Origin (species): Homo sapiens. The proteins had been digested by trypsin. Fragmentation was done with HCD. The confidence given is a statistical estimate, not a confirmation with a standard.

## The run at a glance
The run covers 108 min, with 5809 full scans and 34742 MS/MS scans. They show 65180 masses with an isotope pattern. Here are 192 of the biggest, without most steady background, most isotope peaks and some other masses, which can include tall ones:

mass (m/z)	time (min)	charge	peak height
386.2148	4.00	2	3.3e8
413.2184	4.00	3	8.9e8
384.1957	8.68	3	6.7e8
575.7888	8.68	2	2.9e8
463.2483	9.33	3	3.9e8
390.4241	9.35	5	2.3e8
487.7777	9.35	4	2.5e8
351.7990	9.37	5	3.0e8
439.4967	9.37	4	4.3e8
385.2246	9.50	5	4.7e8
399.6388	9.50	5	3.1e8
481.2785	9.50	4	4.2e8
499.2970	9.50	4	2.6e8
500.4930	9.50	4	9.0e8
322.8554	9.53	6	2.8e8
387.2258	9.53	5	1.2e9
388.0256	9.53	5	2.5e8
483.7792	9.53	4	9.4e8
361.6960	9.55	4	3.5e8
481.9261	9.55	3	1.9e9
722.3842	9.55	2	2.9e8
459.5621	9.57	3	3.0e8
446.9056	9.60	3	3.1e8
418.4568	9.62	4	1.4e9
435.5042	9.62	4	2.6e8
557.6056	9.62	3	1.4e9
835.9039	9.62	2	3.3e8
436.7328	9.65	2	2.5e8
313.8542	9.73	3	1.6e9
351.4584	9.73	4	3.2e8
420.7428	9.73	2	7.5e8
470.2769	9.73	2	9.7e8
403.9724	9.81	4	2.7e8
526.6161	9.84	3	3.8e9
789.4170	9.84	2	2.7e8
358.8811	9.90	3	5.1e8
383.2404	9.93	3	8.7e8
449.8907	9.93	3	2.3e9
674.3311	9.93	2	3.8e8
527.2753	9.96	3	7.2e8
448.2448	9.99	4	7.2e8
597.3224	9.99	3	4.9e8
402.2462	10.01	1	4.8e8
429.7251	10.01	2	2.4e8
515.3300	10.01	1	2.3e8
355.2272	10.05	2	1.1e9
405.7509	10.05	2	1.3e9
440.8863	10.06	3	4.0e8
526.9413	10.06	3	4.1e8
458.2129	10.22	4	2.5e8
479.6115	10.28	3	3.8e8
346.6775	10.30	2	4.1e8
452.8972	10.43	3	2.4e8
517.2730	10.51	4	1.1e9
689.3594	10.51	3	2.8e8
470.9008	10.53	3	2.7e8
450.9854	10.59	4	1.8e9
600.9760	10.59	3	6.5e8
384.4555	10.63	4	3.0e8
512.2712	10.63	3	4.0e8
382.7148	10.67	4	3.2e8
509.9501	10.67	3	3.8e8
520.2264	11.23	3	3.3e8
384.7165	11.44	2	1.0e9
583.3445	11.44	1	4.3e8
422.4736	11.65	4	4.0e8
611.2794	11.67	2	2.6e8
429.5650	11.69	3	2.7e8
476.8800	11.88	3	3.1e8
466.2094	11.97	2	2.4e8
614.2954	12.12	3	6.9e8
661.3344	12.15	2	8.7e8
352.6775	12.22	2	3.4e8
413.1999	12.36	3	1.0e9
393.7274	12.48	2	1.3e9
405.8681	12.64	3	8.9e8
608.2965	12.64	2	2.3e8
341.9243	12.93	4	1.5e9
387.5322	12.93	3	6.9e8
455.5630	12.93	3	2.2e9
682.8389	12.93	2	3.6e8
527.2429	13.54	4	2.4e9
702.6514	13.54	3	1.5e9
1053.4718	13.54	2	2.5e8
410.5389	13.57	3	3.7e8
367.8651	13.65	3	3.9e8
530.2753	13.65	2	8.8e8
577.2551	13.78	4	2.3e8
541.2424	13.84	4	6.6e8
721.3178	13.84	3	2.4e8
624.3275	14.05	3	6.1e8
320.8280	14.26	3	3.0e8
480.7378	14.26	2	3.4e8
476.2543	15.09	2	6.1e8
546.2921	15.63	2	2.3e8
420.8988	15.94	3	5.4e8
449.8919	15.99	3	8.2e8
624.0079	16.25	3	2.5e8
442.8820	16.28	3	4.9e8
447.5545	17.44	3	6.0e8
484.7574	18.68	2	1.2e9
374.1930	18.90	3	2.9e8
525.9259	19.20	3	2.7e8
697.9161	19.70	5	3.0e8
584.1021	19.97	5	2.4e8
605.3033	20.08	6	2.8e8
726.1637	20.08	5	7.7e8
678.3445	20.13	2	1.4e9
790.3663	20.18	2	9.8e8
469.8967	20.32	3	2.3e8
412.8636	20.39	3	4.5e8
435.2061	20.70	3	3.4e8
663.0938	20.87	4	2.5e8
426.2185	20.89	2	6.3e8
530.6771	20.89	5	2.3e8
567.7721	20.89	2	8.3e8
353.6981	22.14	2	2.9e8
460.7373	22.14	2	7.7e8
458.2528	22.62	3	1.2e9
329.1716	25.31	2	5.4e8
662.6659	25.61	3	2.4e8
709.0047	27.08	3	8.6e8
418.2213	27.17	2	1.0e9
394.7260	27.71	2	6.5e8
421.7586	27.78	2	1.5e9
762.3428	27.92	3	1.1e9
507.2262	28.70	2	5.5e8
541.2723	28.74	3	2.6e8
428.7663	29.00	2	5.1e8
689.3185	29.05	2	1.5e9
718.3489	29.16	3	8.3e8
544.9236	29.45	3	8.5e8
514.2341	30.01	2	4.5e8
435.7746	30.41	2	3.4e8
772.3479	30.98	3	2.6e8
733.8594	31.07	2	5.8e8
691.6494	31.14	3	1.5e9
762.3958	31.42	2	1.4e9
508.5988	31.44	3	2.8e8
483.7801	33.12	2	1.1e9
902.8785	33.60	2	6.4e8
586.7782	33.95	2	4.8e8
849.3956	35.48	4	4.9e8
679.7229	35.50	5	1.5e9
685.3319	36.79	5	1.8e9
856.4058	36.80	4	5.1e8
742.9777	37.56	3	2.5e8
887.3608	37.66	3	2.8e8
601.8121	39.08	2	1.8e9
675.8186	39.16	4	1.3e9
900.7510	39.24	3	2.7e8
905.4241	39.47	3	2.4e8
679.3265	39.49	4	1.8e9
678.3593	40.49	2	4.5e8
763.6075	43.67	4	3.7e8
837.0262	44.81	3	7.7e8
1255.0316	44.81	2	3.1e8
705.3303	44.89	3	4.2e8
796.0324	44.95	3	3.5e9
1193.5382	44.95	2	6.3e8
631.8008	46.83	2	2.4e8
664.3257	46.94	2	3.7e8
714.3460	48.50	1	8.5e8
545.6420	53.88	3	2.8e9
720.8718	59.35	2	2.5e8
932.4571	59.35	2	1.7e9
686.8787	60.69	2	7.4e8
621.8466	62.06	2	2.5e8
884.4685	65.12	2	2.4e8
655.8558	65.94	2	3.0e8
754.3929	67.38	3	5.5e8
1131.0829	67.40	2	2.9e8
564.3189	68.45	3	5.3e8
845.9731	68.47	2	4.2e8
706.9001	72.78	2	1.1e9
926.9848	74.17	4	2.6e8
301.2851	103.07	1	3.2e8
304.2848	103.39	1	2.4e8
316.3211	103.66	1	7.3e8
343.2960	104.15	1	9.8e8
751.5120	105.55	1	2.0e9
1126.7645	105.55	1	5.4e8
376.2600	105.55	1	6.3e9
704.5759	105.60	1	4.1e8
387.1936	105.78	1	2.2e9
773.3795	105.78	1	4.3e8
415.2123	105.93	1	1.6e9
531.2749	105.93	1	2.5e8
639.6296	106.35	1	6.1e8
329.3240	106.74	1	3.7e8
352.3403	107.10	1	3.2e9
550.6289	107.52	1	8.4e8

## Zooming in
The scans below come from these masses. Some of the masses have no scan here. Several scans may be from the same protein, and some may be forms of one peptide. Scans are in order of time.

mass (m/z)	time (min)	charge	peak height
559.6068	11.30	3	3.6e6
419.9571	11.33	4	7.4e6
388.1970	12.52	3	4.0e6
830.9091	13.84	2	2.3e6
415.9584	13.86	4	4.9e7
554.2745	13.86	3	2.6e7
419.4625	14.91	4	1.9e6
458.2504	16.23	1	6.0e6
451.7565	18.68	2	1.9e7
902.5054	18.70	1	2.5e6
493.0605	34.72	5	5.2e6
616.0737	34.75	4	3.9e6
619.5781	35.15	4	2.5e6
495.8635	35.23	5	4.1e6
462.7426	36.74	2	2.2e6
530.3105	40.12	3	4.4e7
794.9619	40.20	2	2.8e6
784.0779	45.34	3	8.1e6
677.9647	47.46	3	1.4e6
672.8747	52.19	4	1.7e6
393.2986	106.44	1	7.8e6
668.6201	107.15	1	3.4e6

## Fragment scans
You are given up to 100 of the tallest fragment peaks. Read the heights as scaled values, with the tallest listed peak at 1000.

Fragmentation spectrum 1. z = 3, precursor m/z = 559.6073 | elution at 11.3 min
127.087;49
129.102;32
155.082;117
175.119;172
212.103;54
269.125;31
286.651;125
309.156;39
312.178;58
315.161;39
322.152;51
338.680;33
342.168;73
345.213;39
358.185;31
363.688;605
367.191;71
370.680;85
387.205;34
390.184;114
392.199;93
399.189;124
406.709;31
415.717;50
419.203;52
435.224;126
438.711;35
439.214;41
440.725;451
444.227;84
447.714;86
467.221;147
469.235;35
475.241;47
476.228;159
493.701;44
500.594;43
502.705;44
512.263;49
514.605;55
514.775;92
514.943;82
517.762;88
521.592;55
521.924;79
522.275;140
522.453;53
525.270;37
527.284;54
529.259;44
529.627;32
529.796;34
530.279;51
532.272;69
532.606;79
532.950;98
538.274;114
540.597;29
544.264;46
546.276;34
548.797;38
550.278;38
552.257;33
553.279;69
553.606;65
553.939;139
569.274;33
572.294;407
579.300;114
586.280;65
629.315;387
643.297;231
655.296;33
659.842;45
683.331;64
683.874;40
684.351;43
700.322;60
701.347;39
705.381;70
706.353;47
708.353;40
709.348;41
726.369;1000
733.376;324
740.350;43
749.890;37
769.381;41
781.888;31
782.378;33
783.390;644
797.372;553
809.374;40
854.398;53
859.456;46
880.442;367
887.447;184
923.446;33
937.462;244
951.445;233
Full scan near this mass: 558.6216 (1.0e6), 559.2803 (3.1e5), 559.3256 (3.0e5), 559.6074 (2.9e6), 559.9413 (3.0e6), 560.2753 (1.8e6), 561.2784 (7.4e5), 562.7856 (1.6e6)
Peaks accounted for:
- 175.119: y1 +R
- 312.178: y2 +H
- 475.241: y3 +Y
- 572.294: y4 +P
- 286.651: y4 2+
- 629.315: y5 +G
- 315.161: y5 2+
- 726.369: y6 +P
- 363.688: y6 2+
- 783.390: y7 +G
- 392.199: y7 2+
- 880.442: y8 +P
- 440.725: y8 2+
- 937.462: y9 +G
- 469.235: y9 2+
- 517.762: y10 2+ +P
- 546.276: y11 2+ +G
- 659.842: y13 2+ +R(+14.02)G
- 781.888: y15 2+ +PM(+15.99)
- 521.592: y15 3+
- 540.597: y16 3+ +G
- 212.103: b3 +GGP
- 529.259: b5 +M(+15.99)R(+14.02)
- 586.280: b6 +G
- 643.297: b7 +G
- 322.152: b7 2+
- 740.350: b8 +P
- 370.680: b8 2+
- 797.372: b9 +G
- 399.189: b9 2+
- 447.714: b10 2+ +P
- 951.445: b11 +G
- 476.228: b11 2+
- 709.348: y6-NH3
- 749.890: y15-CH4SO 2+
- 522.275: b6-CH4SO
- 579.300: b7-CH4SO
- 733.376: b9-CH4SO
- 390.184: b9-H2O 2+
- 438.711: b10-H2O 2+
- 887.447: b11-CH4SO
- 467.221: b11-H2O 2+
- 544.264: b13-H2O 2+
- 769.381: a9
- 923.446: a11
- 538.274: prec-CH4SO 3+
- 553.606: prec-H2O 3+
- 127.087: internal-GP-CO
- 155.082: internal-GP
- 269.125: internal-GGPG
- 309.156: internal-GPGP
- 552.257: internal-PGPYH
- 569.274: internal-PGPGPY
- 521.924: y15 3+ M+1
Best hit: GGPM(+15.99)R(+14.02)GGPGPGPGPYHR
Estimated confidence: 99%

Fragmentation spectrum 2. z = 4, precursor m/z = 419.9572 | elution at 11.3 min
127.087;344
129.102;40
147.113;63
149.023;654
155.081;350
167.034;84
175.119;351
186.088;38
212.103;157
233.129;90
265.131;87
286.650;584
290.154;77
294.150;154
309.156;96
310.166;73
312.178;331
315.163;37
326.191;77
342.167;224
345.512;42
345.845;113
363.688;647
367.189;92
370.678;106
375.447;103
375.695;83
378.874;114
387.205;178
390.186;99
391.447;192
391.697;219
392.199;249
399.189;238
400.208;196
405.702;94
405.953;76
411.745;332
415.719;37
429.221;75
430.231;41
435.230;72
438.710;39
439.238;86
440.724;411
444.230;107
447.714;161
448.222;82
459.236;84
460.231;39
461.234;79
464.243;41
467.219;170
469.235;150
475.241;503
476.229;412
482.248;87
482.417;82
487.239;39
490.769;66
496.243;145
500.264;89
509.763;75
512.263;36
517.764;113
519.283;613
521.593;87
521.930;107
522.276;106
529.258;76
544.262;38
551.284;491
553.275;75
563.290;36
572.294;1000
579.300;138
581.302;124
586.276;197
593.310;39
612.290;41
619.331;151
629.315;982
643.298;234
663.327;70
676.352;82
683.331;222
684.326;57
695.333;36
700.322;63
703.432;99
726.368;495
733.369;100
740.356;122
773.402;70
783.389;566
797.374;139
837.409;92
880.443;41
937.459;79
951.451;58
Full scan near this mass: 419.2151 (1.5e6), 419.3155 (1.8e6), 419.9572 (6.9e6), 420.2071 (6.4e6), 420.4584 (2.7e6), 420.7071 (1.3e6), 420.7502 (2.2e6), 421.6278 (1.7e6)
Same neutral mass as scan 1, in a different charge state and at about the same time. The peaks in common include scan 1's y7, y7 2+, y8, y8 2+, y9, y9 2+, y10 2+ and y15 3+.
Peaks accounted for:
- 175.119: y1 +R
- 312.178: y2 +H
- 475.241: y3 +Y
- 572.294: y4 +P
- 286.650: y4 2+
- 629.315: y5 +G
- 315.163: y5 2+
- 726.368: y6 +P
- 363.688: y6 2+
- 783.389: y7 +G
- 392.199: y7 2+
- 880.443: y8 +P
- 440.724: y8 2+
- 294.150: y8 3+
- 937.459: y9 +G
- 469.235: y9 2+
- 517.764: y10 2+ +P
- 345.512: y10 3+
- 521.593: y15 3+
- 391.447: y15 4+
- 405.702: y16 4+ +G
- 212.103: b3 +GGP
- 529.258: b5 +M(+15.99)R(+14.02)
- 265.131: b5 2+
- 586.276: b6 +G
- 643.298: b7 +G
- 740.356: b8 +P
- 370.678: b8 2+
- 797.374: b9 +G
- 399.189: b9 2+
- 447.714: b10 2+ +P
- 951.451: b11 +G
- 476.229: b11 2+
- 612.290: y5-NH3
- 522.276: b6-CH4SO
- 579.300: b7-CH4SO
- 676.352: b8-CH4SO
- 733.369: b9-CH4SO
- 390.186: b9-H2O 2+
- 438.710: b10-H2O 2+
- 467.219: b11-H2O 2+
- 544.262: b13-H2O 2+
- 127.087: internal-GP-CO
- 155.081: internal-GP
- 309.156: internal-GPGP
- 391.697: y15 4+ M+1
- 405.953: y16 4+ M+1
- 521.930: y15 3+ M+1
Best hit: GGPM(+15.99)R(+14.02)GGPGPGPGPYHR
Estimated confidence: 99%

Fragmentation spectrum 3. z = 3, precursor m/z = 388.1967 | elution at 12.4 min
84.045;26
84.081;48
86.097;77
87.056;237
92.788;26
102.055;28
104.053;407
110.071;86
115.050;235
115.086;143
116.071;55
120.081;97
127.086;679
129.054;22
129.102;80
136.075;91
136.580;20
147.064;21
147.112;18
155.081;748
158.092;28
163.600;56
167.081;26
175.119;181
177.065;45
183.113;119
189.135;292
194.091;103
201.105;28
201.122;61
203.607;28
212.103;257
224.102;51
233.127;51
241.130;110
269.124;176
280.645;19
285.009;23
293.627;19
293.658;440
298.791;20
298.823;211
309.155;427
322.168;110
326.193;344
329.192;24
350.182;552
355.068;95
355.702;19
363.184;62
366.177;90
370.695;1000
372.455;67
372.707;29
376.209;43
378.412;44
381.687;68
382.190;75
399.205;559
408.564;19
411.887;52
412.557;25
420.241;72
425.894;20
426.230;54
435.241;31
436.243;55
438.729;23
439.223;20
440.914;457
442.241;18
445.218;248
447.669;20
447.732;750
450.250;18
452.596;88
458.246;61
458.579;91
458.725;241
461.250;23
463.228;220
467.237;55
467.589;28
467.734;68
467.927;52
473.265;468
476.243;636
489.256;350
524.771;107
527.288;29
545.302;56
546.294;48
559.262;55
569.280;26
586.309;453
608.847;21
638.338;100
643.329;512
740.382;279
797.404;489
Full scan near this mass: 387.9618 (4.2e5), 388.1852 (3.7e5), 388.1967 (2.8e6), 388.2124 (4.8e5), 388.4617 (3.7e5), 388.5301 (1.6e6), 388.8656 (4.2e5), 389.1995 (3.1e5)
Relative to scan 1, this peptide measures about 514.23 Da lighter. Shared peaks include that scan's b3. Moved by the same mass, divided by the ion's charge: scan 1's y15 2+ to 524.771 (y10 2+ here), y15 3+ to 350.182 (y10 3+ here).
Peaks accounted for:
- 189.135: y1 +R(+14.02)
- 326.193: y2 +H
- 163.600: y2 2+
- 489.256: y3 +Y
- 586.309: y4 +P
- 293.658: y4 2+
- 643.329: y5 +G
- 322.168: y5 2+
- 740.382: y6 +P
- 370.695: y6 2+
- 797.404: y7 +G
- 399.205: y7 2+
- 447.732: y8 2+ +P
- 476.243: y9 2+ +G
- 524.771: y10 2+ +P
- 350.182: y10 3+
- 115.050: b2 +GG
- 212.103: b3 +P
- 269.124: b4 +G
- 366.177: b5 +P
- 569.280: y4-NH3
- 439.223: y8-NH3 2+
- 467.734: y9-NH3 2+
- 194.091: b3-H2O
- 559.262: b8-H2O
- 87.056: a2
- 241.130: a4
- 382.190: prec-H2O 3+
- 127.086: internal-GP-CO
- 155.081: internal-GP
- 309.155: internal-GPGP
- 463.228: internal-PGPGPG
- 110.071: immonium H
- 136.075: immonium Y
Best hit: GGPGPGPGPYHR(+14.02)
Estimated confidence: 99%

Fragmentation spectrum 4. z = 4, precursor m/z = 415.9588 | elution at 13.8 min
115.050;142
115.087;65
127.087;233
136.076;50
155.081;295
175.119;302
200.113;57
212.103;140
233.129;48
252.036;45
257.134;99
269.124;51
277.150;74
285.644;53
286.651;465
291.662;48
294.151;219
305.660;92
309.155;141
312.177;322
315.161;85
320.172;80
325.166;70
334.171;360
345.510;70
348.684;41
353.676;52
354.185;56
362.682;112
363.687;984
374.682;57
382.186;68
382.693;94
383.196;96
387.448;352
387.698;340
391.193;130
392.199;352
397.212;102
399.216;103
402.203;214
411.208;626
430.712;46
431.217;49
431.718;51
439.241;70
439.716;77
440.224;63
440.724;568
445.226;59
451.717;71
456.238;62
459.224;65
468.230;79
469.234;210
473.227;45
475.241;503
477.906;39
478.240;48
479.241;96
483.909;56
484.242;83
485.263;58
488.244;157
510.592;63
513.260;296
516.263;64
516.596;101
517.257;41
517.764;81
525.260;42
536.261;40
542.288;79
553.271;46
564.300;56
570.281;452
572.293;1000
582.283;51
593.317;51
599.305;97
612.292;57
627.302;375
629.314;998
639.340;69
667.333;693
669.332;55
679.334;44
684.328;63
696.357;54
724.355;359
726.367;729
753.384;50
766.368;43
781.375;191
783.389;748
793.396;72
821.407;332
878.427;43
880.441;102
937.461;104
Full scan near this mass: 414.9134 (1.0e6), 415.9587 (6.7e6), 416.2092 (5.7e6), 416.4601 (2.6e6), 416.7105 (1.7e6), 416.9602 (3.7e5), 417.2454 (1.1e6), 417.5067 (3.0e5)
Against scan 2, the neutral mass is about 15.99 Da lighter. Recurring here: that scan's y7 2+, y8, y8 2+, y8 3+, y9, y9 2+, y10 2+ and y10 3+. Shifted by that mass, divided by the ion's charge: scan 2's b5 to 513.260, b5 2+ to 257.134, b6 to 570.281, b7 to 627.302, b8 to 724.355.
Peaks accounted for:
- 175.119: y1 +R
- 312.177: y2 +H
- 475.241: y3 +Y
- 572.293: y4 +P
- 286.651: y4 2+
- 629.314: y5 +G
- 315.161: y5 2+
- 726.367: y6 +P
- 363.687: y6 2+
- 783.389: y7 +G
- 392.199: y7 2+
- 880.441: y8 +P
- 440.724: y8 2+
- 294.151: y8 3+
- 937.461: y9 +G
- 469.234: y9 2+
- 517.764: y10 2+ +P
- 345.510: y10 3+
- 483.909: y14 3+
- 516.263: y15 3+ +P
- 387.448: y15 4+
- 115.050: b2 +GG
- 212.103: b3 +P
- 513.260: b5 +MR(+14.02)
- 257.134: b5 2+
- 570.281: b6 +G
- 285.644: b6 2+
- 627.302: b7 +G
- 724.355: b8 +P
- 362.682: b8 2+
- 781.375: b9 +G
- 391.193: b9 2+
- 878.427: b10 +P
- 439.716: b10 2+
- 468.230: b11 2+ +G
- 612.292: y5-NH3
- 766.368: y7-NH3
- 353.676: b8-H2O 2+
- 382.186: b9-H2O 2+
- 430.712: b10-H2O 2+
- 459.224: b11-H2O 2+
- 536.261: b13-H2O 2+
- 485.263: a5
- 542.288: a6
- 599.305: a7
- 696.357: a8
- 753.384: a9
- 127.087: internal-GP-CO
- 155.081: internal-GP
- 269.124: internal-GGPG
- 309.155: internal-GPGP
- 399.216: internal-PMR(+14.02)
- 456.238: internal-GPMR(+14.02)
- 136.076: immonium Y
- 387.698: y15 4+ M+1
- 431.217: b10-H2O 2+ M+1
- 431.718: b10-H2O 2+ M+2
- 484.242: y14 3+ M+1
- 516.596: y15 3+ M+1
Best hit: GGPMR(+14.02)GGPGPGPGPYHR
Estimated confidence: 99%

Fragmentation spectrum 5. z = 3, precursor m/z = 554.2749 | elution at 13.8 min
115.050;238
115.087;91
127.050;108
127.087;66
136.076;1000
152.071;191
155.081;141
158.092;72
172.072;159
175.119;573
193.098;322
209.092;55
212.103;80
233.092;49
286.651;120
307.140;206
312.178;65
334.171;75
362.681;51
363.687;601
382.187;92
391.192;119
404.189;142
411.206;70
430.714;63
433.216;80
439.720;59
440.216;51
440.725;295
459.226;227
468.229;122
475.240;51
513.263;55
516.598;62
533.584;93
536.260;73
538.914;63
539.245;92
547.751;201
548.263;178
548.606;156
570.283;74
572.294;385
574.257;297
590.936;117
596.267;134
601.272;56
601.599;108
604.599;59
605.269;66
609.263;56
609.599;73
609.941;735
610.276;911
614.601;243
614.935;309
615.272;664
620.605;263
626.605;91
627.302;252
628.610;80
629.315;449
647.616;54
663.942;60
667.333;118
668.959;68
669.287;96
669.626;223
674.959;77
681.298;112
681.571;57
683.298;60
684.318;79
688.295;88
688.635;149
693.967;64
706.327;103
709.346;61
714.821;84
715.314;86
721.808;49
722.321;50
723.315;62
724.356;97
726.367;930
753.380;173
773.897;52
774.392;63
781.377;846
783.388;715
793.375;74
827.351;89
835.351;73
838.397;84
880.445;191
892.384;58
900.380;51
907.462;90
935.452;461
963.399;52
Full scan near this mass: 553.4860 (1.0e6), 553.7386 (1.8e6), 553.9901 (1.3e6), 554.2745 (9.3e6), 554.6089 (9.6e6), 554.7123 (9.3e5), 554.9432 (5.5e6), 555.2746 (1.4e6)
The same neutral mass as scan 4, in a different charge state and at about the same time. The peaks in common include that scan's y4, y4 2+, y5, y6, y6 2+, y7, y8 and y8 2+.
Peaks accounted for:
- 175.119: y1 +R
- 312.178: y2 +H
- 475.240: y3 +Y
- 572.294: y4 +P
- 286.651: y4 2+
- 629.315: y5 +G
- 726.367: y6 +P
- 363.687: y6 2+
- 783.388: y7 +G
- 880.445: y8 +P
- 440.725: y8 2+
- 115.050: b2 +GG
- 212.103: b3 +P
- 513.263: b5 +MR(+14.02)
- 570.283: b6 +G
- 627.302: b7 +G
- 724.356: b8 +P
- 362.681: b8 2+
- 781.377: b9 +G
- 391.192: b9 2+
- 439.720: b10 2+ +P
- 935.452: b11 +G
- 468.229: b11 2+
- 158.092: y1-NH3
- 709.346: y6-NH3
- 610.276: b7-NH3
- 382.187: b9-H2O 2+
- 430.714: b10-H2O 2+
- 459.226: b11-H2O 2+
- 536.260: b13-H2O 2+
- 753.380: a9
- 907.462: a11
- 548.606: prec-NH3 3+
- 127.087: internal-GP-CO
- 155.081: internal-GP
- 136.076: immonium Y
Best hit: GGPMR(+14.02)GGPGPGPGPYHR
Estimated confidence: 99%

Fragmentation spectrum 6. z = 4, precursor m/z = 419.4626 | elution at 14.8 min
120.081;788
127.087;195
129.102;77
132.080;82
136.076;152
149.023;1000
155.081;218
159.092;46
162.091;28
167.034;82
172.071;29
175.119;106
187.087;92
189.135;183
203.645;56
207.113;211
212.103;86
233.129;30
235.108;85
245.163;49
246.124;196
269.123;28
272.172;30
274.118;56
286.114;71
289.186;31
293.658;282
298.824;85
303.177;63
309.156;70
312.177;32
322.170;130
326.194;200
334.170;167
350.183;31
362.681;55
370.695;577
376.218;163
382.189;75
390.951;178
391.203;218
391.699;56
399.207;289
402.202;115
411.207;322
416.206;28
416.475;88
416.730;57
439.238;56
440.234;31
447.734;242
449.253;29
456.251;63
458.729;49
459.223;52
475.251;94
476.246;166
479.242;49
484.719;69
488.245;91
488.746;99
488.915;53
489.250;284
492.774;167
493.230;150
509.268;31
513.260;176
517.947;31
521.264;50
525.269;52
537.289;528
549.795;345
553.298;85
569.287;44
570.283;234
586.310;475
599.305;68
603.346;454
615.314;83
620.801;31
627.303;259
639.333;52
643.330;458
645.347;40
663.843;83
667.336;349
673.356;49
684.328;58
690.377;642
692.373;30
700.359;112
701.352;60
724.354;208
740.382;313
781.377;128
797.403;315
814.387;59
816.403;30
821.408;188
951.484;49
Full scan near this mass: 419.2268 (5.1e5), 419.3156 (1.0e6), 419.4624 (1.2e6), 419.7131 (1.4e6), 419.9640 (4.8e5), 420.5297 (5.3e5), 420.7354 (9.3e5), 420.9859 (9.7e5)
Relative to scan 4, the neutral mass is about 14.02 Da heavier. Shared peaks include scan 4's b3, b5, b6, b7, b8, b8 2+ and b9. Shifted by that mass, divided by the ion's charge: scan 4's y1 to 189.135, y2 to 326.194, y3 to 489.250, y4 to 586.310, y4 2+ to 293.658.
Peaks accounted for:
- 189.135: y1 +R(+14.02)
- 326.194: y2 +H
- 489.250: y3 +Y
- 586.310: y4 +P
- 293.658: y4 2+
- 643.330: y5 +G
- 322.170: y5 2+
- 740.382: y6 +P
- 370.695: y6 2+
- 797.403: y7 +G
- 399.207: y7 2+
- 447.734: y8 2+ +P
- 298.824: y8 3+
- 951.484: y9 +G
- 476.246: y9 2+
- 350.183: y10 3+ +P
- 390.951: y15 4+
- 212.103: b3 +GGP
- 513.260: b5 +MR(+14.02)
- 570.283: b6 +G
- 627.303: b7 +G
- 724.354: b8 +P
- 362.681: b8 2+
- 781.377: b9 +G
- 569.287: y4-NH3
- 382.189: b9-H2O 2+
- 459.223: b11-H2O 2+
- 599.305: a7
- 269.123: internal-GGPG
- 309.156: internal-GPGP
- 416.206: internal-MR(+14.02)GG
- 136.076: immonium Y
- 391.203: y15 4+ M+1
Best hit: GGPMR(+14.02)GGPGPGPGPYHR(+14.02)
Estimated confidence: 85%

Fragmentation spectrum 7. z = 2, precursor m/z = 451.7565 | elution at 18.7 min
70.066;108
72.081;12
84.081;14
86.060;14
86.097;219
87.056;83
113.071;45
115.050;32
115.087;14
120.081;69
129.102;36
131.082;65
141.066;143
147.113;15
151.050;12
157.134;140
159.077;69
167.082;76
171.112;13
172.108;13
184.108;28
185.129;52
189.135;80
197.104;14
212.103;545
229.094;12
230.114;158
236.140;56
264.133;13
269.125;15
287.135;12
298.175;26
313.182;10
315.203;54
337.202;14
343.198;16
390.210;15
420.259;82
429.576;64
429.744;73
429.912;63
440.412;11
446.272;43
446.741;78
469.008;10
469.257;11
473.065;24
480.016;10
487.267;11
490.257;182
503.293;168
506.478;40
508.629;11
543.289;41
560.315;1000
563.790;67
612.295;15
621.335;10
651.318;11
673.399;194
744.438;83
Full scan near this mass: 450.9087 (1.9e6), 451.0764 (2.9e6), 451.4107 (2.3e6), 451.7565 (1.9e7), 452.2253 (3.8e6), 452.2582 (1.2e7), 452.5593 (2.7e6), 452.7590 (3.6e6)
Peaks accounted for:
- 189.135: y1 +R(+14.02)
- 446.272: y4 +GSI
- 503.293: y5 +G
- 560.315: y6 +G
- 673.399: y7 +L
- 337.202: y7 2+
- 744.438: y8 +A
- 159.077: b2 +GT
- 230.114: b3 +A
- 343.198: b4 +L
- 172.108: y1-NH3
- 543.289: y6-NH3
- 141.066: b2-H2O
- 212.103: b3-H2O
- 131.082: a2
- 315.203: a4
- 87.056: internal-GG-CO
- 115.050: internal-GG
- 157.134: internal-AL-CO
- 171.112: internal-LG
- 185.129: internal-AL
- 86.097: immonium L/I
Best hit: GTALGGGSIR(+14.02)
Estimated confidence: 99%

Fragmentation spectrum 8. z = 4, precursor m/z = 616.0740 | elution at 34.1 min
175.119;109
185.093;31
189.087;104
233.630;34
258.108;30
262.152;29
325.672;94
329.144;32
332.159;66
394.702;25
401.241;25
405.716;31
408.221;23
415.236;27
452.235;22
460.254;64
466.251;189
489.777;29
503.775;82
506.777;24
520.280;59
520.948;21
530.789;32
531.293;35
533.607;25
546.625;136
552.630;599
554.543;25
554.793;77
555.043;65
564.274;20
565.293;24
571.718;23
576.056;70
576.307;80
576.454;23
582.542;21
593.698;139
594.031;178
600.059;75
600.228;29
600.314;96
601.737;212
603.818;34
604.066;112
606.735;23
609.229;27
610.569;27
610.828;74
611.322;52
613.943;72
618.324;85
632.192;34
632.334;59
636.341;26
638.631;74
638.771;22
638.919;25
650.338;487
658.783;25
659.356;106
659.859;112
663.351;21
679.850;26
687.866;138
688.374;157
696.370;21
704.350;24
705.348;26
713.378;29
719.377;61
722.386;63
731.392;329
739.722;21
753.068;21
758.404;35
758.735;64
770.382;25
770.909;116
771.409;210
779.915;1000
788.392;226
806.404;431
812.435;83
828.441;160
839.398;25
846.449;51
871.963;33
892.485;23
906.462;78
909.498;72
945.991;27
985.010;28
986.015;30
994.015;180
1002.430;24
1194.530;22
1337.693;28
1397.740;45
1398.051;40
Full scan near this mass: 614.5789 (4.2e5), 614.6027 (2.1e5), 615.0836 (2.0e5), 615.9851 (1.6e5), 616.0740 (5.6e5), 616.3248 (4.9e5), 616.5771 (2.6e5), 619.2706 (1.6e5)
Peaks accounted for:
- 175.119: y1 +R
- 466.251: y4 +PGH
- 233.630: y4 2+
- 650.338: y6 +PS
- 325.672: y6 2+
- 846.449: y8 +PV
- 610.828: y11 2+ +GR(+14.02)F
- 659.356: y12 2+ +P
- 687.866: y13 2+ +G
- 731.392: y14 2+ +S
- 779.915: y15 2+ +P
- 520.280: y15 3+
- 828.441: y16 2+ +P
- 552.630: y16 3+
- 871.963: y17 2+ +S
- 994.015: y19 2+ +PF
- 758.404: y22 3+ +SAK
- 189.087: b2 +ST
- 719.377: b7
- 806.404: b8 +S
- 452.235: b9 2+ +P
- 906.462: b18 2+
- 632.334: y6-H2O
- 722.386: y14-H2O 2+
- 770.909: y15-H2O 2+
- 771.409: y15-NH3 2+
- 985.010: y19-H2O 2+
- 258.108: b3-H2O
- 329.144: b4-H2O
- 788.392: b8-H2O
- 394.702: b8-H2O 2+
- 564.274: b12-NH3 2+
- 945.991: b19-H2O 2+
- 185.093: internal-SP
- 332.159: internal-PFS
- 460.254: internal-KPFS
- 659.859: y12 2+ M+1
- 688.374: y13 2+ M+1
- 758.735: y22 3+ M+1
Best hit: STSAKPFSPPSGPGR(+14.02)FPVPSPGHR
Estimated confidence: 99%

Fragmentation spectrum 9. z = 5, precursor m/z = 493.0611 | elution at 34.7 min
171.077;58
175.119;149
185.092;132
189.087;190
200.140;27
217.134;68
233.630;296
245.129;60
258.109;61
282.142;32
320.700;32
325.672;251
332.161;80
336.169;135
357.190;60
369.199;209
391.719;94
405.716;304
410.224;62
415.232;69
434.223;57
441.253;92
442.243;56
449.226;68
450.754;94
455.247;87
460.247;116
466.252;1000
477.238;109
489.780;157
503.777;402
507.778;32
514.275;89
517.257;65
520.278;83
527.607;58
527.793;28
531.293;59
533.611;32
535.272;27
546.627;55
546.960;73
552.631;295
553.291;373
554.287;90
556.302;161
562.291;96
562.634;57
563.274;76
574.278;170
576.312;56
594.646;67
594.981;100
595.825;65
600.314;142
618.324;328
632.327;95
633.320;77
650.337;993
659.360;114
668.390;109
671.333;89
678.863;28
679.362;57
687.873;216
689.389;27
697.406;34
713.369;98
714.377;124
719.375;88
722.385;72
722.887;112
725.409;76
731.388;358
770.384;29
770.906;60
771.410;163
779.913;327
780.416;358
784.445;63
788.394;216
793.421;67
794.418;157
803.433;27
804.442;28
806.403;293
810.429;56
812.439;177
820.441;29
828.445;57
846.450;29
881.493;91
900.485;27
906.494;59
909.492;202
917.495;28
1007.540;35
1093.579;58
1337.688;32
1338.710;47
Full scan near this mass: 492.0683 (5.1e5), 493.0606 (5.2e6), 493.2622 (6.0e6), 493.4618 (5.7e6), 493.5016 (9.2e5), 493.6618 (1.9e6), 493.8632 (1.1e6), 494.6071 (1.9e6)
The same neutral mass as scan 8, in a different charge state. Shared peaks include that scan's y8, y12 2+, y13 2+, y14 2+, y15 2+, y15 3+, y16 2+ and y16 3+.
Peaks accounted for:
- 175.119: y1 +R
- 369.199: y3 +GH
- 466.252: y4 +P
- 233.630: y4 2+
- 553.291: y5 +S
- 650.337: y6 +P
- 325.672: y6 2+
- 846.450: y8 +PV
- 659.360: y12 2+
- 687.873: y13 2+ +G
- 731.388: y14 2+ +S
- 779.913: y15 2+ +P
- 520.278: y15 3+
- 828.445: y16 2+ +P
- 552.631: y16 3+
- 1093.579: y21 2+
- 189.087: b2 +ST
- 719.375: b7
- 806.403: b8 +S
- 449.226: y4-NH3
- 535.272: y5-H2O
- 632.327: y6-H2O
- 633.320: y6-NH3
- 678.863: y13-H2O 2+
- 679.362: y13-NH3 2+
- 722.385: y14-H2O 2+
- 722.887: y14-NH3 2+
- 770.906: y15-H2O 2+
- 771.410: y15-NH3 2+
- 171.077: b2-H2O
- 258.109: b3-H2O
- 554.287: b6-H2O
- 788.394: b8-H2O
- 185.092: internal-SP
- 200.140: internal-AK
- 217.134: internal-PF-CO
- 245.129: internal-PF
- 282.142: internal-SPP
- 332.161: internal-PFS
- 668.390: internal-PGR(+14.02)FPV
- 780.416: y15 2+ M+1
Best hit: STSAKPFSPPSGPGR(+14.02)FPVPSPGHR
Estimated confidence: 99%

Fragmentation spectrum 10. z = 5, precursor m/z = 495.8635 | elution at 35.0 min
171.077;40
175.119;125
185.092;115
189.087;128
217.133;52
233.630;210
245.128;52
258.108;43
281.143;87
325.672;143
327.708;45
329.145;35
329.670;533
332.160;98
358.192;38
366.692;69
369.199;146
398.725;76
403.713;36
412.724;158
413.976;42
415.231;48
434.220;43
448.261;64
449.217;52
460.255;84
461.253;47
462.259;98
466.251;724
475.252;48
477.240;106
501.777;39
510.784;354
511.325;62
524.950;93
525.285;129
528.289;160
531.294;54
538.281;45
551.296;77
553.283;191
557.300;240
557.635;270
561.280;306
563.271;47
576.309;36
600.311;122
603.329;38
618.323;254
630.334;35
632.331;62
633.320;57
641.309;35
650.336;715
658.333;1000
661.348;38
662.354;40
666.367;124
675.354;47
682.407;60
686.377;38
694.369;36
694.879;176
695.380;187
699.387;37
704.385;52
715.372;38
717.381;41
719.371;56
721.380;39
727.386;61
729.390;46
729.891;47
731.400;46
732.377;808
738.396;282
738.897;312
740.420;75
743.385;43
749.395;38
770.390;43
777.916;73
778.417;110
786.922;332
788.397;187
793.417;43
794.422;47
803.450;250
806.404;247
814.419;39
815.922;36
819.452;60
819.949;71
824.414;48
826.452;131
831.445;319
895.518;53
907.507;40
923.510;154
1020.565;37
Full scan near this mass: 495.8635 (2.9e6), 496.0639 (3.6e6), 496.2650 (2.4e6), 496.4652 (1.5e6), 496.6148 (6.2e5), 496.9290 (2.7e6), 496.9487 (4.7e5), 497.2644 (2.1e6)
Against scan 9, the neutral mass is about 14.01 Da heavier. Recurring here: scan 9's b8, y1, y3, y4, y4 2+, y5, y6 and y6 2+. Shifted by that mass, divided by the ion's charge: that scan's y12 2+ to 666.367, y13 2+ to 694.879, y14 2+ to 738.396, y15 2+ to 786.922, y15 3+ to 524.950.
Peaks accounted for:
- 175.119: y1 +R
- 369.199: y3 +GH
- 466.251: y4 +P
- 233.630: y4 2+
- 553.283: y5 +S
- 650.336: y6 +P
- 325.672: y6 2+
- 666.367: y12 2+
- 694.879: y13 2+ +G
- 738.396: y14 2+ +S
- 786.922: y15 2+ +P
- 524.950: y15 3+
- 557.300: y16 3+ +P
- 189.087: b2 +ST
- 475.252: b5 +SAK
- 719.371: b7 +PF
- 806.404: b8 +S
- 632.331: y6-H2O
- 731.400: y7-H2O
- 732.377: y7-NH3
- 366.692: y7-NH3 2+
- 729.390: y14-H2O 2+
- 777.916: y15-H2O 2+
- 171.077: b2-H2O
- 258.108: b3-H2O
- 329.145: b4-H2O
- 788.397: b8-H2O
- 641.309: b14-NH3 2+
- 185.092: internal-SP
- 217.133: internal-PF-CO
- 245.128: internal-PF
- 332.160: internal-PFS
- 460.255: internal-KPFS
- 682.407: internal-PGR(+28.03)FPV
- 525.285: y15 3+ M+1
- 557.635: y16 3+ M+1
- 695.380: y13 2+ M+1
- 729.891: y14-H2O 2+ M+1
- 738.897: y14 2+ M+1
- 778.417: y15-H2O 2+ M+1
Best hit: STSAKPFSPPSGPGR(+28.03)FPVPSPGHR
Estimated confidence: 80%

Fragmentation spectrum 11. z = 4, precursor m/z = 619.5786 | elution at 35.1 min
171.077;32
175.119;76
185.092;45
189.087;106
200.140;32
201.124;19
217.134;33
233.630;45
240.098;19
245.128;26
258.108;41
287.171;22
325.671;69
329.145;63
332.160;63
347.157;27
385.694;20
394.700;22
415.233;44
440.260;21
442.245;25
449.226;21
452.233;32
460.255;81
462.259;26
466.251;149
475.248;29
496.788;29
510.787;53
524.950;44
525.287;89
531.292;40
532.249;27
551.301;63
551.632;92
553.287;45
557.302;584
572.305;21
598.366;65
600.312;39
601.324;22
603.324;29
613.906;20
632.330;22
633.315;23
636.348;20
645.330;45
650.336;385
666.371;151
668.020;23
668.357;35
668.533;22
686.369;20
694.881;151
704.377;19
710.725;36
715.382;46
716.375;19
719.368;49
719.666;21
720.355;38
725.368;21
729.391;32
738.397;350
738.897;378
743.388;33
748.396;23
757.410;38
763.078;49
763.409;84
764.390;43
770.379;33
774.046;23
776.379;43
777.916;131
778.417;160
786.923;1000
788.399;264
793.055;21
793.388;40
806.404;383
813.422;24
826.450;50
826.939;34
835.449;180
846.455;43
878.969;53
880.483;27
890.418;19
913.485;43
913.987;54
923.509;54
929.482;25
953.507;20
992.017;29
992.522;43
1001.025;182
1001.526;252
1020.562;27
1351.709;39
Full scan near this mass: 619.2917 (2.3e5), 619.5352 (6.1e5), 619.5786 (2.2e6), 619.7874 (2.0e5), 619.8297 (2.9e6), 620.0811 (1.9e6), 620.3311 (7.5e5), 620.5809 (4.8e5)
Against scan 9, this peptide measures about 14.02 Da heavier. Shared peaks include that scan's b8, y1, y4, y4 2+, y5, y6, y6 2+ and y8. Shifted by that mass, divided by the ion's charge: scan 9's y12 2+ to 666.371, y13 2+ to 694.881, y14 2+ to 738.397, y15 2+ to 786.923, y15 3+ to 524.950.
Peaks accounted for:
- 175.119: y1 +R
- 466.251: y4 +PGH
- 233.630: y4 2+
- 553.287: y5 +S
- 650.336: y6 +P
- 325.671: y6 2+
- 846.455: y8 +PV
- 666.371: y12 2+
- 694.881: y13 2+ +G
- 738.397: y14 2+ +S
- 786.923: y15 2+ +P
- 524.950: y15 3+
- 835.449: y16 2+ +P
- 557.302: y16 3+
- 878.969: y17 2+ +S
- 1001.025: y19 2+ +PF
- 763.078: y22 3+ +SAK
- 189.087: b2 +ST
- 347.157: b4 +SA
- 475.248: b5 +K
- 572.305: b6 +P
- 719.368: b7 +F
- 806.404: b8 +S
- 452.233: b9 2+ +P
- 913.485: b18 2+
- 449.226: y4-NH3
- 632.330: y6-H2O
- 633.315: y6-NH3
- 686.369: y13-NH3 2+
- 729.391: y14-H2O 2+
- 777.916: y15-H2O 2+
- 778.417: y15-NH3 2+
- 826.450: y16-H2O 2+
- 826.939: y16-NH3 2+
- 992.017: y19-H2O 2+
- 992.522: y19-NH3 2+
- 171.077: b2-H2O
- 258.108: b3-H2O
- 329.145: b4-H2O
- 788.399: b8-H2O
- 394.700: b8-H2O 2+
- 185.092: internal-SP
- 200.140: internal-AK
- 217.134: internal-PF-CO
- 245.128: internal-PF
- 287.171: internal-SAK
- 332.160: internal-PFS
- 460.255: internal-KPFS
- 738.897: y14 2+ M+1
- 763.409: y22 3+ M+1
- 913.987: b18 2+ M+1
- 1001.526: y19 2+ M+1
Best hit: STSAKPFSPPSGPGR(+28.03)FPVPSPGHR
Estimated confidence: 85%

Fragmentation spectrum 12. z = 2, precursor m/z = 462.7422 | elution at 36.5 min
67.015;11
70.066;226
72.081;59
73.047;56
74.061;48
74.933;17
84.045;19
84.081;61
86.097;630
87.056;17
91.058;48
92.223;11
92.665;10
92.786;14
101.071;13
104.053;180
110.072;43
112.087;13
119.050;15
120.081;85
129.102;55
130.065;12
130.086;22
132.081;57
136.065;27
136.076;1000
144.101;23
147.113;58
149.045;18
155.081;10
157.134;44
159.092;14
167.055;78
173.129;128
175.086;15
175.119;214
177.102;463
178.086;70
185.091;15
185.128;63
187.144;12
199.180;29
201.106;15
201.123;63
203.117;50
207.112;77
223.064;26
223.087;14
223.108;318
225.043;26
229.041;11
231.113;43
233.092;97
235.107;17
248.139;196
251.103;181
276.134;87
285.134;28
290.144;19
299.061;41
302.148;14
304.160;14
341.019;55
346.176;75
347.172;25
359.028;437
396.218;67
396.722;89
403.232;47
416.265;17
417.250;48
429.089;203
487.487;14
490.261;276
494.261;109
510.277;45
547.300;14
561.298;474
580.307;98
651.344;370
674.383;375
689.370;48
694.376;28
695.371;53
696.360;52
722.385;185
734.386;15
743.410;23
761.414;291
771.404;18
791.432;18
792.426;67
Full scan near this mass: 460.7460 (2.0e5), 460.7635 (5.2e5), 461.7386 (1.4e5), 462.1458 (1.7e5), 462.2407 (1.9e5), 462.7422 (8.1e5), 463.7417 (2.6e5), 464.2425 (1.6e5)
Peaks accounted for:
- 175.119: y1 +R
- 290.144: y2 +D
- 403.232: y3 +L
- 490.261: y4 +S
- 561.298: y5 +A
- 674.383: y6 +L
- 761.414: y7 +S
- 251.103: b2 +YS
- 743.410: y7-H2O
- 233.092: b2-H2O
- 346.176: b3-H2O
- 223.108: a2
- 157.134: internal-LA-CO
- 173.129: internal-SL-CO
- 185.128: internal-LA
- 201.123: internal-SL
- 86.097: immonium L/I
- 112.087: immonium R-NH3
- 136.076: immonium Y
Best hit: YSLASLDR
Estimated confidence: 99%

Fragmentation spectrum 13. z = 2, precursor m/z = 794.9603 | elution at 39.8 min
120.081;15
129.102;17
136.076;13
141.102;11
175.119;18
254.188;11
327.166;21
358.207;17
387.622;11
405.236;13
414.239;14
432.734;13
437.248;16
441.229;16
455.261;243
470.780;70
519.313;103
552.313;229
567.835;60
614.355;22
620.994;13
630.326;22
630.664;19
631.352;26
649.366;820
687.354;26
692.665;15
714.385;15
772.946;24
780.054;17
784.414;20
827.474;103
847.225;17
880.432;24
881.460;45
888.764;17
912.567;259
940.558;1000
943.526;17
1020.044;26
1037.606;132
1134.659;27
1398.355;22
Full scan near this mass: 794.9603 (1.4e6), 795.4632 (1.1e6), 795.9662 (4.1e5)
Peaks accounted for:
- 358.207: y4
- 455.261: y5 +P
- 552.313: y6 +P
- 649.366: y7 +P
- 714.385: b8
- 827.474: b9 +L
- 414.239: b9 2+
- 940.558: b10 +L
- 470.780: b10 2+
- 1037.606: b11 +P
- 519.313: b11 2+
- 1134.659: b12 +P
- 567.835: b12 2+
- 129.102: y1-H2O
- 405.236: b9-H2O 2+
- 912.567: a10
Best hit: TAR(+14.02)GGGLSLLPPPPGGK
Estimated confidence: 90%

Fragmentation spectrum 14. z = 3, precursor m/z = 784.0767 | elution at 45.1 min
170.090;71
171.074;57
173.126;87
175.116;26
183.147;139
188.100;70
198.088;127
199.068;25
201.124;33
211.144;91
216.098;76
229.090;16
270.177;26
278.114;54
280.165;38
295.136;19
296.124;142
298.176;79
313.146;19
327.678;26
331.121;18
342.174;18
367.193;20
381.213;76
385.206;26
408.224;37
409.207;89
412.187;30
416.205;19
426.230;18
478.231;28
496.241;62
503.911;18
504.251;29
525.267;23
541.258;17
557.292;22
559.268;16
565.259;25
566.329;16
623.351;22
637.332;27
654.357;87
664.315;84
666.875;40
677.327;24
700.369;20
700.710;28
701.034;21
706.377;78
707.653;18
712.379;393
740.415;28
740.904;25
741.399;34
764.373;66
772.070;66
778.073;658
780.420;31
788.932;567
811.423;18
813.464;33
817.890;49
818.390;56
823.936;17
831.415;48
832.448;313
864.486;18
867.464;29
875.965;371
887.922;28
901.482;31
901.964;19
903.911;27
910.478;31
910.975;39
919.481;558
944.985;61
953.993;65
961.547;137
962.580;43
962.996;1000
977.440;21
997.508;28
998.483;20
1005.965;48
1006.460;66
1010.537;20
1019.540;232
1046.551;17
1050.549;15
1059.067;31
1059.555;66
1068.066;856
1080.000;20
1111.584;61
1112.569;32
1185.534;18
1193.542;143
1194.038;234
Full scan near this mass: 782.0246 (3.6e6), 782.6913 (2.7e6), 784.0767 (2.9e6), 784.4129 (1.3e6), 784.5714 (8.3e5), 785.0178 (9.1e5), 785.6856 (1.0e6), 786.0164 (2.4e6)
Peaks accounted for:
- 175.116: y1 +R
- 654.357: y6
- 327.678: y6 2+
- 864.486: y8 +PL
- 961.547: y9 +P
- 566.329: y10 2+ +R(+14.02)
- 623.351: y11 2+ +N
- 666.875: y12 2+ +S
- 740.415: y13 2+ +F
- 788.932: y14 2+ +P
- 832.448: y15 2+ +S
- 875.965: y16 2+ +S
- 919.481: y17 2+ +S
- 962.996: y18 2+ +S
- 1019.540: y19 2+ +L
- 1068.066: y20 2+ +P
- 712.379: y20 3+
- 1111.584: y21 2+ +S
- 216.098: b2 +QS
- 313.146: b3 +P
- 426.230: b4 +L
- 342.174: y3-NH3
- 637.332: y6-NH3
- 780.420: y14-NH3 2+
- 823.936: y15-NH3 2+
- 867.464: y16-NH3 2+
- 910.478: y17-H2O 2+
- 910.975: y17-NH3 2+
- 953.993: y18-H2O 2+
- 1010.537: y19-H2O 2+
- 1059.067: y20-H2O 2+
- 1059.555: y20-NH3 2+
- 198.088: b2-H2O
- 199.068: b2-NH3
- 295.136: b3-H2O
- 296.124: b3-NH3
- 408.224: b4-H2O
- 409.207: b4-NH3
- 496.241: b5-NH3
- 188.100: a2
- 778.073: prec-H2O 3+
- 201.124: internal-LS
- 211.144: internal-PL
- 280.165: internal-SPL-H2O
- 298.176: internal-SPL
- 385.206: internal-SPLS
- 559.268: internal-PLSSSS
Best hit: QSPLSSSSPFSNR(+14.02)PPLPPTPSR
Estimated confidence: 99%

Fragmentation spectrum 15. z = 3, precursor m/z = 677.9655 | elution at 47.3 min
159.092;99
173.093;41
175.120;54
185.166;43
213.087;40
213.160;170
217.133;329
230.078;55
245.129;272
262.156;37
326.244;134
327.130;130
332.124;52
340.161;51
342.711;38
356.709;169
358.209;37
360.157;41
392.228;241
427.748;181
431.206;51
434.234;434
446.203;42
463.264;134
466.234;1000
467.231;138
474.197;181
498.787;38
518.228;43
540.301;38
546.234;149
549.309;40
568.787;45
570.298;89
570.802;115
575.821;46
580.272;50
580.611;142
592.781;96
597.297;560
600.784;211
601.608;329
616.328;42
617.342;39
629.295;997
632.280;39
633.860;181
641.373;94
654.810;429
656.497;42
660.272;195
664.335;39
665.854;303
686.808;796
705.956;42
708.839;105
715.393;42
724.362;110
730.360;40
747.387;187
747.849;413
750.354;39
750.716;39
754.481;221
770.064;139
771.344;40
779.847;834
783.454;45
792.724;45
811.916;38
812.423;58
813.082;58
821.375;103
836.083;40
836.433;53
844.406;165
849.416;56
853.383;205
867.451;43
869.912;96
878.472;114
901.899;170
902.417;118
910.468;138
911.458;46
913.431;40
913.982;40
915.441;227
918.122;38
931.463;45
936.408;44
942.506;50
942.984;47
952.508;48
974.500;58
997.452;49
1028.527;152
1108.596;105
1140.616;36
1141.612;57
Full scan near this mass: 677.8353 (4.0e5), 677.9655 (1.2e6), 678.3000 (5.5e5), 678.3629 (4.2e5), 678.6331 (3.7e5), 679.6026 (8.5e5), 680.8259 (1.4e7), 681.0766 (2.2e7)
Peaks accounted for:
- 175.120: y1 +R
- 931.463: y8
- 466.234: y8 2+
- 600.784: y11 2+ +PGD
- 629.295: y12 2+ +G
- 686.808: y13 2+ +D
- 779.847: y14 2+ +W
- 853.383: y15 2+ +F
- 901.899: y16 2+ +P
- 601.608: y16 3+
- 230.078: b3 +GGD
- 327.130: b4 +P
- 474.197: b5 +F
- 660.272: b6 +W
- 434.234: y8-CH4SO 2+
- 568.787: y11-CH4SO 2+
- 597.297: y12-CH4SO 2+
- 654.810: y13-CH4SO 2+
- 747.849: y14-CH4SO 2+
- 771.344: y14-NH3 2+
- 869.912: y16-CH4SO 2+
- 446.203: a5
- 632.280: a6
- 360.157: internal-DPF
- 431.206: internal-PFW
- 546.234: internal-DPFW
- 159.092: immonium W
Best hit: GGDPFWDGPGDPMR(+14.02)GGPM(+15.99)R
Estimated confidence: 45%
Not ruled out: GGDPFWDGPGDPM(+15.99)R(+14.02)GGPMR (45%)
Localization is not certain.
Another precursor seems to contribute: LVILANNC(+57.02)PALR (2+), giving b2 213.160, b3 326.244, y7 844.406, y8 915.441, y9 1028.527, y10 1141.612

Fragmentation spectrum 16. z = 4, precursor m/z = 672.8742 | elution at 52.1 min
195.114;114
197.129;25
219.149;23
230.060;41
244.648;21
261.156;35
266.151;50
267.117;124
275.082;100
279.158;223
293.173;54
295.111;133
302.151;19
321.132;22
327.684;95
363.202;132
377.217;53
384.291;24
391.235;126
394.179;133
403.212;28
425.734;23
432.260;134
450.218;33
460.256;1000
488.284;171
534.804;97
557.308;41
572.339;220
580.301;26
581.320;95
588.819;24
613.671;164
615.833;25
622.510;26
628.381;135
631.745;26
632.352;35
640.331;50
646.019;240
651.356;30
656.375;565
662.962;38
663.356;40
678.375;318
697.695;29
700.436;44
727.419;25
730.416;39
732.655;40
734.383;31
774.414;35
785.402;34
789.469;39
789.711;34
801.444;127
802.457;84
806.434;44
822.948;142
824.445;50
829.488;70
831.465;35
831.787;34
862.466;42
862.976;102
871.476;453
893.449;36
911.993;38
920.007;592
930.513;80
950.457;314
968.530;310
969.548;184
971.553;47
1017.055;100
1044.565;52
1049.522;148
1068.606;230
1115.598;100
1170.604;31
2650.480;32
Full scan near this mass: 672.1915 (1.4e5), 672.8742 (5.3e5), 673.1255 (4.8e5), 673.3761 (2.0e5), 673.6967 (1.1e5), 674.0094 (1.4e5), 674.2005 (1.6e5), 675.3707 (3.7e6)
Peaks accounted for:
- 261.156: y2 +NK
- 572.339: y5 +PTL
- 700.436: y6 +K
- 829.488: y7 +E
- 930.513: y8 +T
- 1044.565: y9 +N
- 1115.598: y10 +A
- 774.414: y14 2+
- 822.948: y15 2+ +P
- 871.476: y16 2+ +P
- 581.320: y16 3+
- 920.007: y17 2+ +P
- 613.671: y17 3+
- 968.530: y18 2+ +P
- 646.019: y18 3+
- 1017.055: y19 2+ +P
- 678.375: y19 3+
- 831.465: y24 3+
- 197.129: b2 +PV
- 391.235: b4 +PP
- 488.284: b5 +P
- 656.375: b7 +PA
- 862.466: y16-H2O 2+
- 862.976: y16-NH3 2+
- 628.381: a7
- 195.114: internal-PP
- 266.151: internal-PPA
- 363.202: internal-PPPA
- 460.256: internal-PPPPA
- 557.308: internal-PPPPAP
Best hit: PVPPPPAPPPPPTFALANTEKPTLNK
Estimated confidence: 99%

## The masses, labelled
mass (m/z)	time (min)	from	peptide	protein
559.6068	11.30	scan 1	GGPM(+15.99)R(+14.02)GGPGPGPGPYHR	PPP1R10
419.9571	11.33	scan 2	GGPM(+15.99)R(+14.02)GGPGPGPGPYHR	PPP1R10
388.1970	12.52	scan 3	GGPGPGPGPYHR(+14.02)	PPP1R10
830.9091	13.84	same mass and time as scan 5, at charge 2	GGPMR(+14.02)GGPGPGPGPYHR	PPP1R10
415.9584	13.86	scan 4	GGPMR(+14.02)GGPGPGPGPYHR	PPP1R10
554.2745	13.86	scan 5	GGPMR(+14.02)GGPGPGPGPYHR	PPP1R10
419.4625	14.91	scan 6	GGPMR(+14.02)GGPGPGPGPYHR(+14.02)	PPP1R10
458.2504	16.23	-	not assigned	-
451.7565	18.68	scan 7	GTALGGGSIR(+14.02)	WIPF1
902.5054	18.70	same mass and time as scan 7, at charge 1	GTALGGGSIR(+14.02)	WIPF1
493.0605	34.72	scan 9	STSAKPFSPPSGPGR(+14.02)FPVPSPGHR	WIPF1
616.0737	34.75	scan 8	STSAKPFSPPSGPGR(+14.02)FPVPSPGHR	WIPF1
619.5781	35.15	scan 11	STSAKPFSPPSGPGR(+28.03)FPVPSPGHR	WIPF1
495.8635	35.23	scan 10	STSAKPFSPPSGPGR(+28.03)FPVPSPGHR (uncertain)	WIPF1, if the peptide is right
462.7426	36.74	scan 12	YSLASLDR	REXO1
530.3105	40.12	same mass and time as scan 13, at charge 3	TAR(+14.02)GGGLSLLPPPPGGK	NECAP1
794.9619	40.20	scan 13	TAR(+14.02)GGGLSLLPPPPGGK	NECAP1
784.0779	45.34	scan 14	QSPLSSSSPFSNR(+14.02)PPLPPTPSR	WIPF1
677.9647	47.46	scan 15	GGDPFWDGPGDPMR(+14.02)GGPM(+15.99)R (site uncertain)	PPP1R10
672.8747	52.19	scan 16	PVPPPPAPPPPPTFALANTEKPTLNK	WIPF1
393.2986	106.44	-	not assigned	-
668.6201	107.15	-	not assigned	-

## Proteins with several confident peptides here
- Scans 1, 2, 3, 4, 5, 6 and 15: 3 peptides of Serine/threonine-protein phosphatase 1 regulatory subunit 10 (PPP1R10, Q96QC0). These scans cover residues 675-705 of its 940 residues.
- Scans 7, 8, 9, 11, 14 and 16: 4 peptides of WAS/WASL-interacting protein family member 1 (WIPF1, O43516). These scans cover residues 2-27, 135-158 and 227-258 of its 503 residues. Scan 10 may belong here too.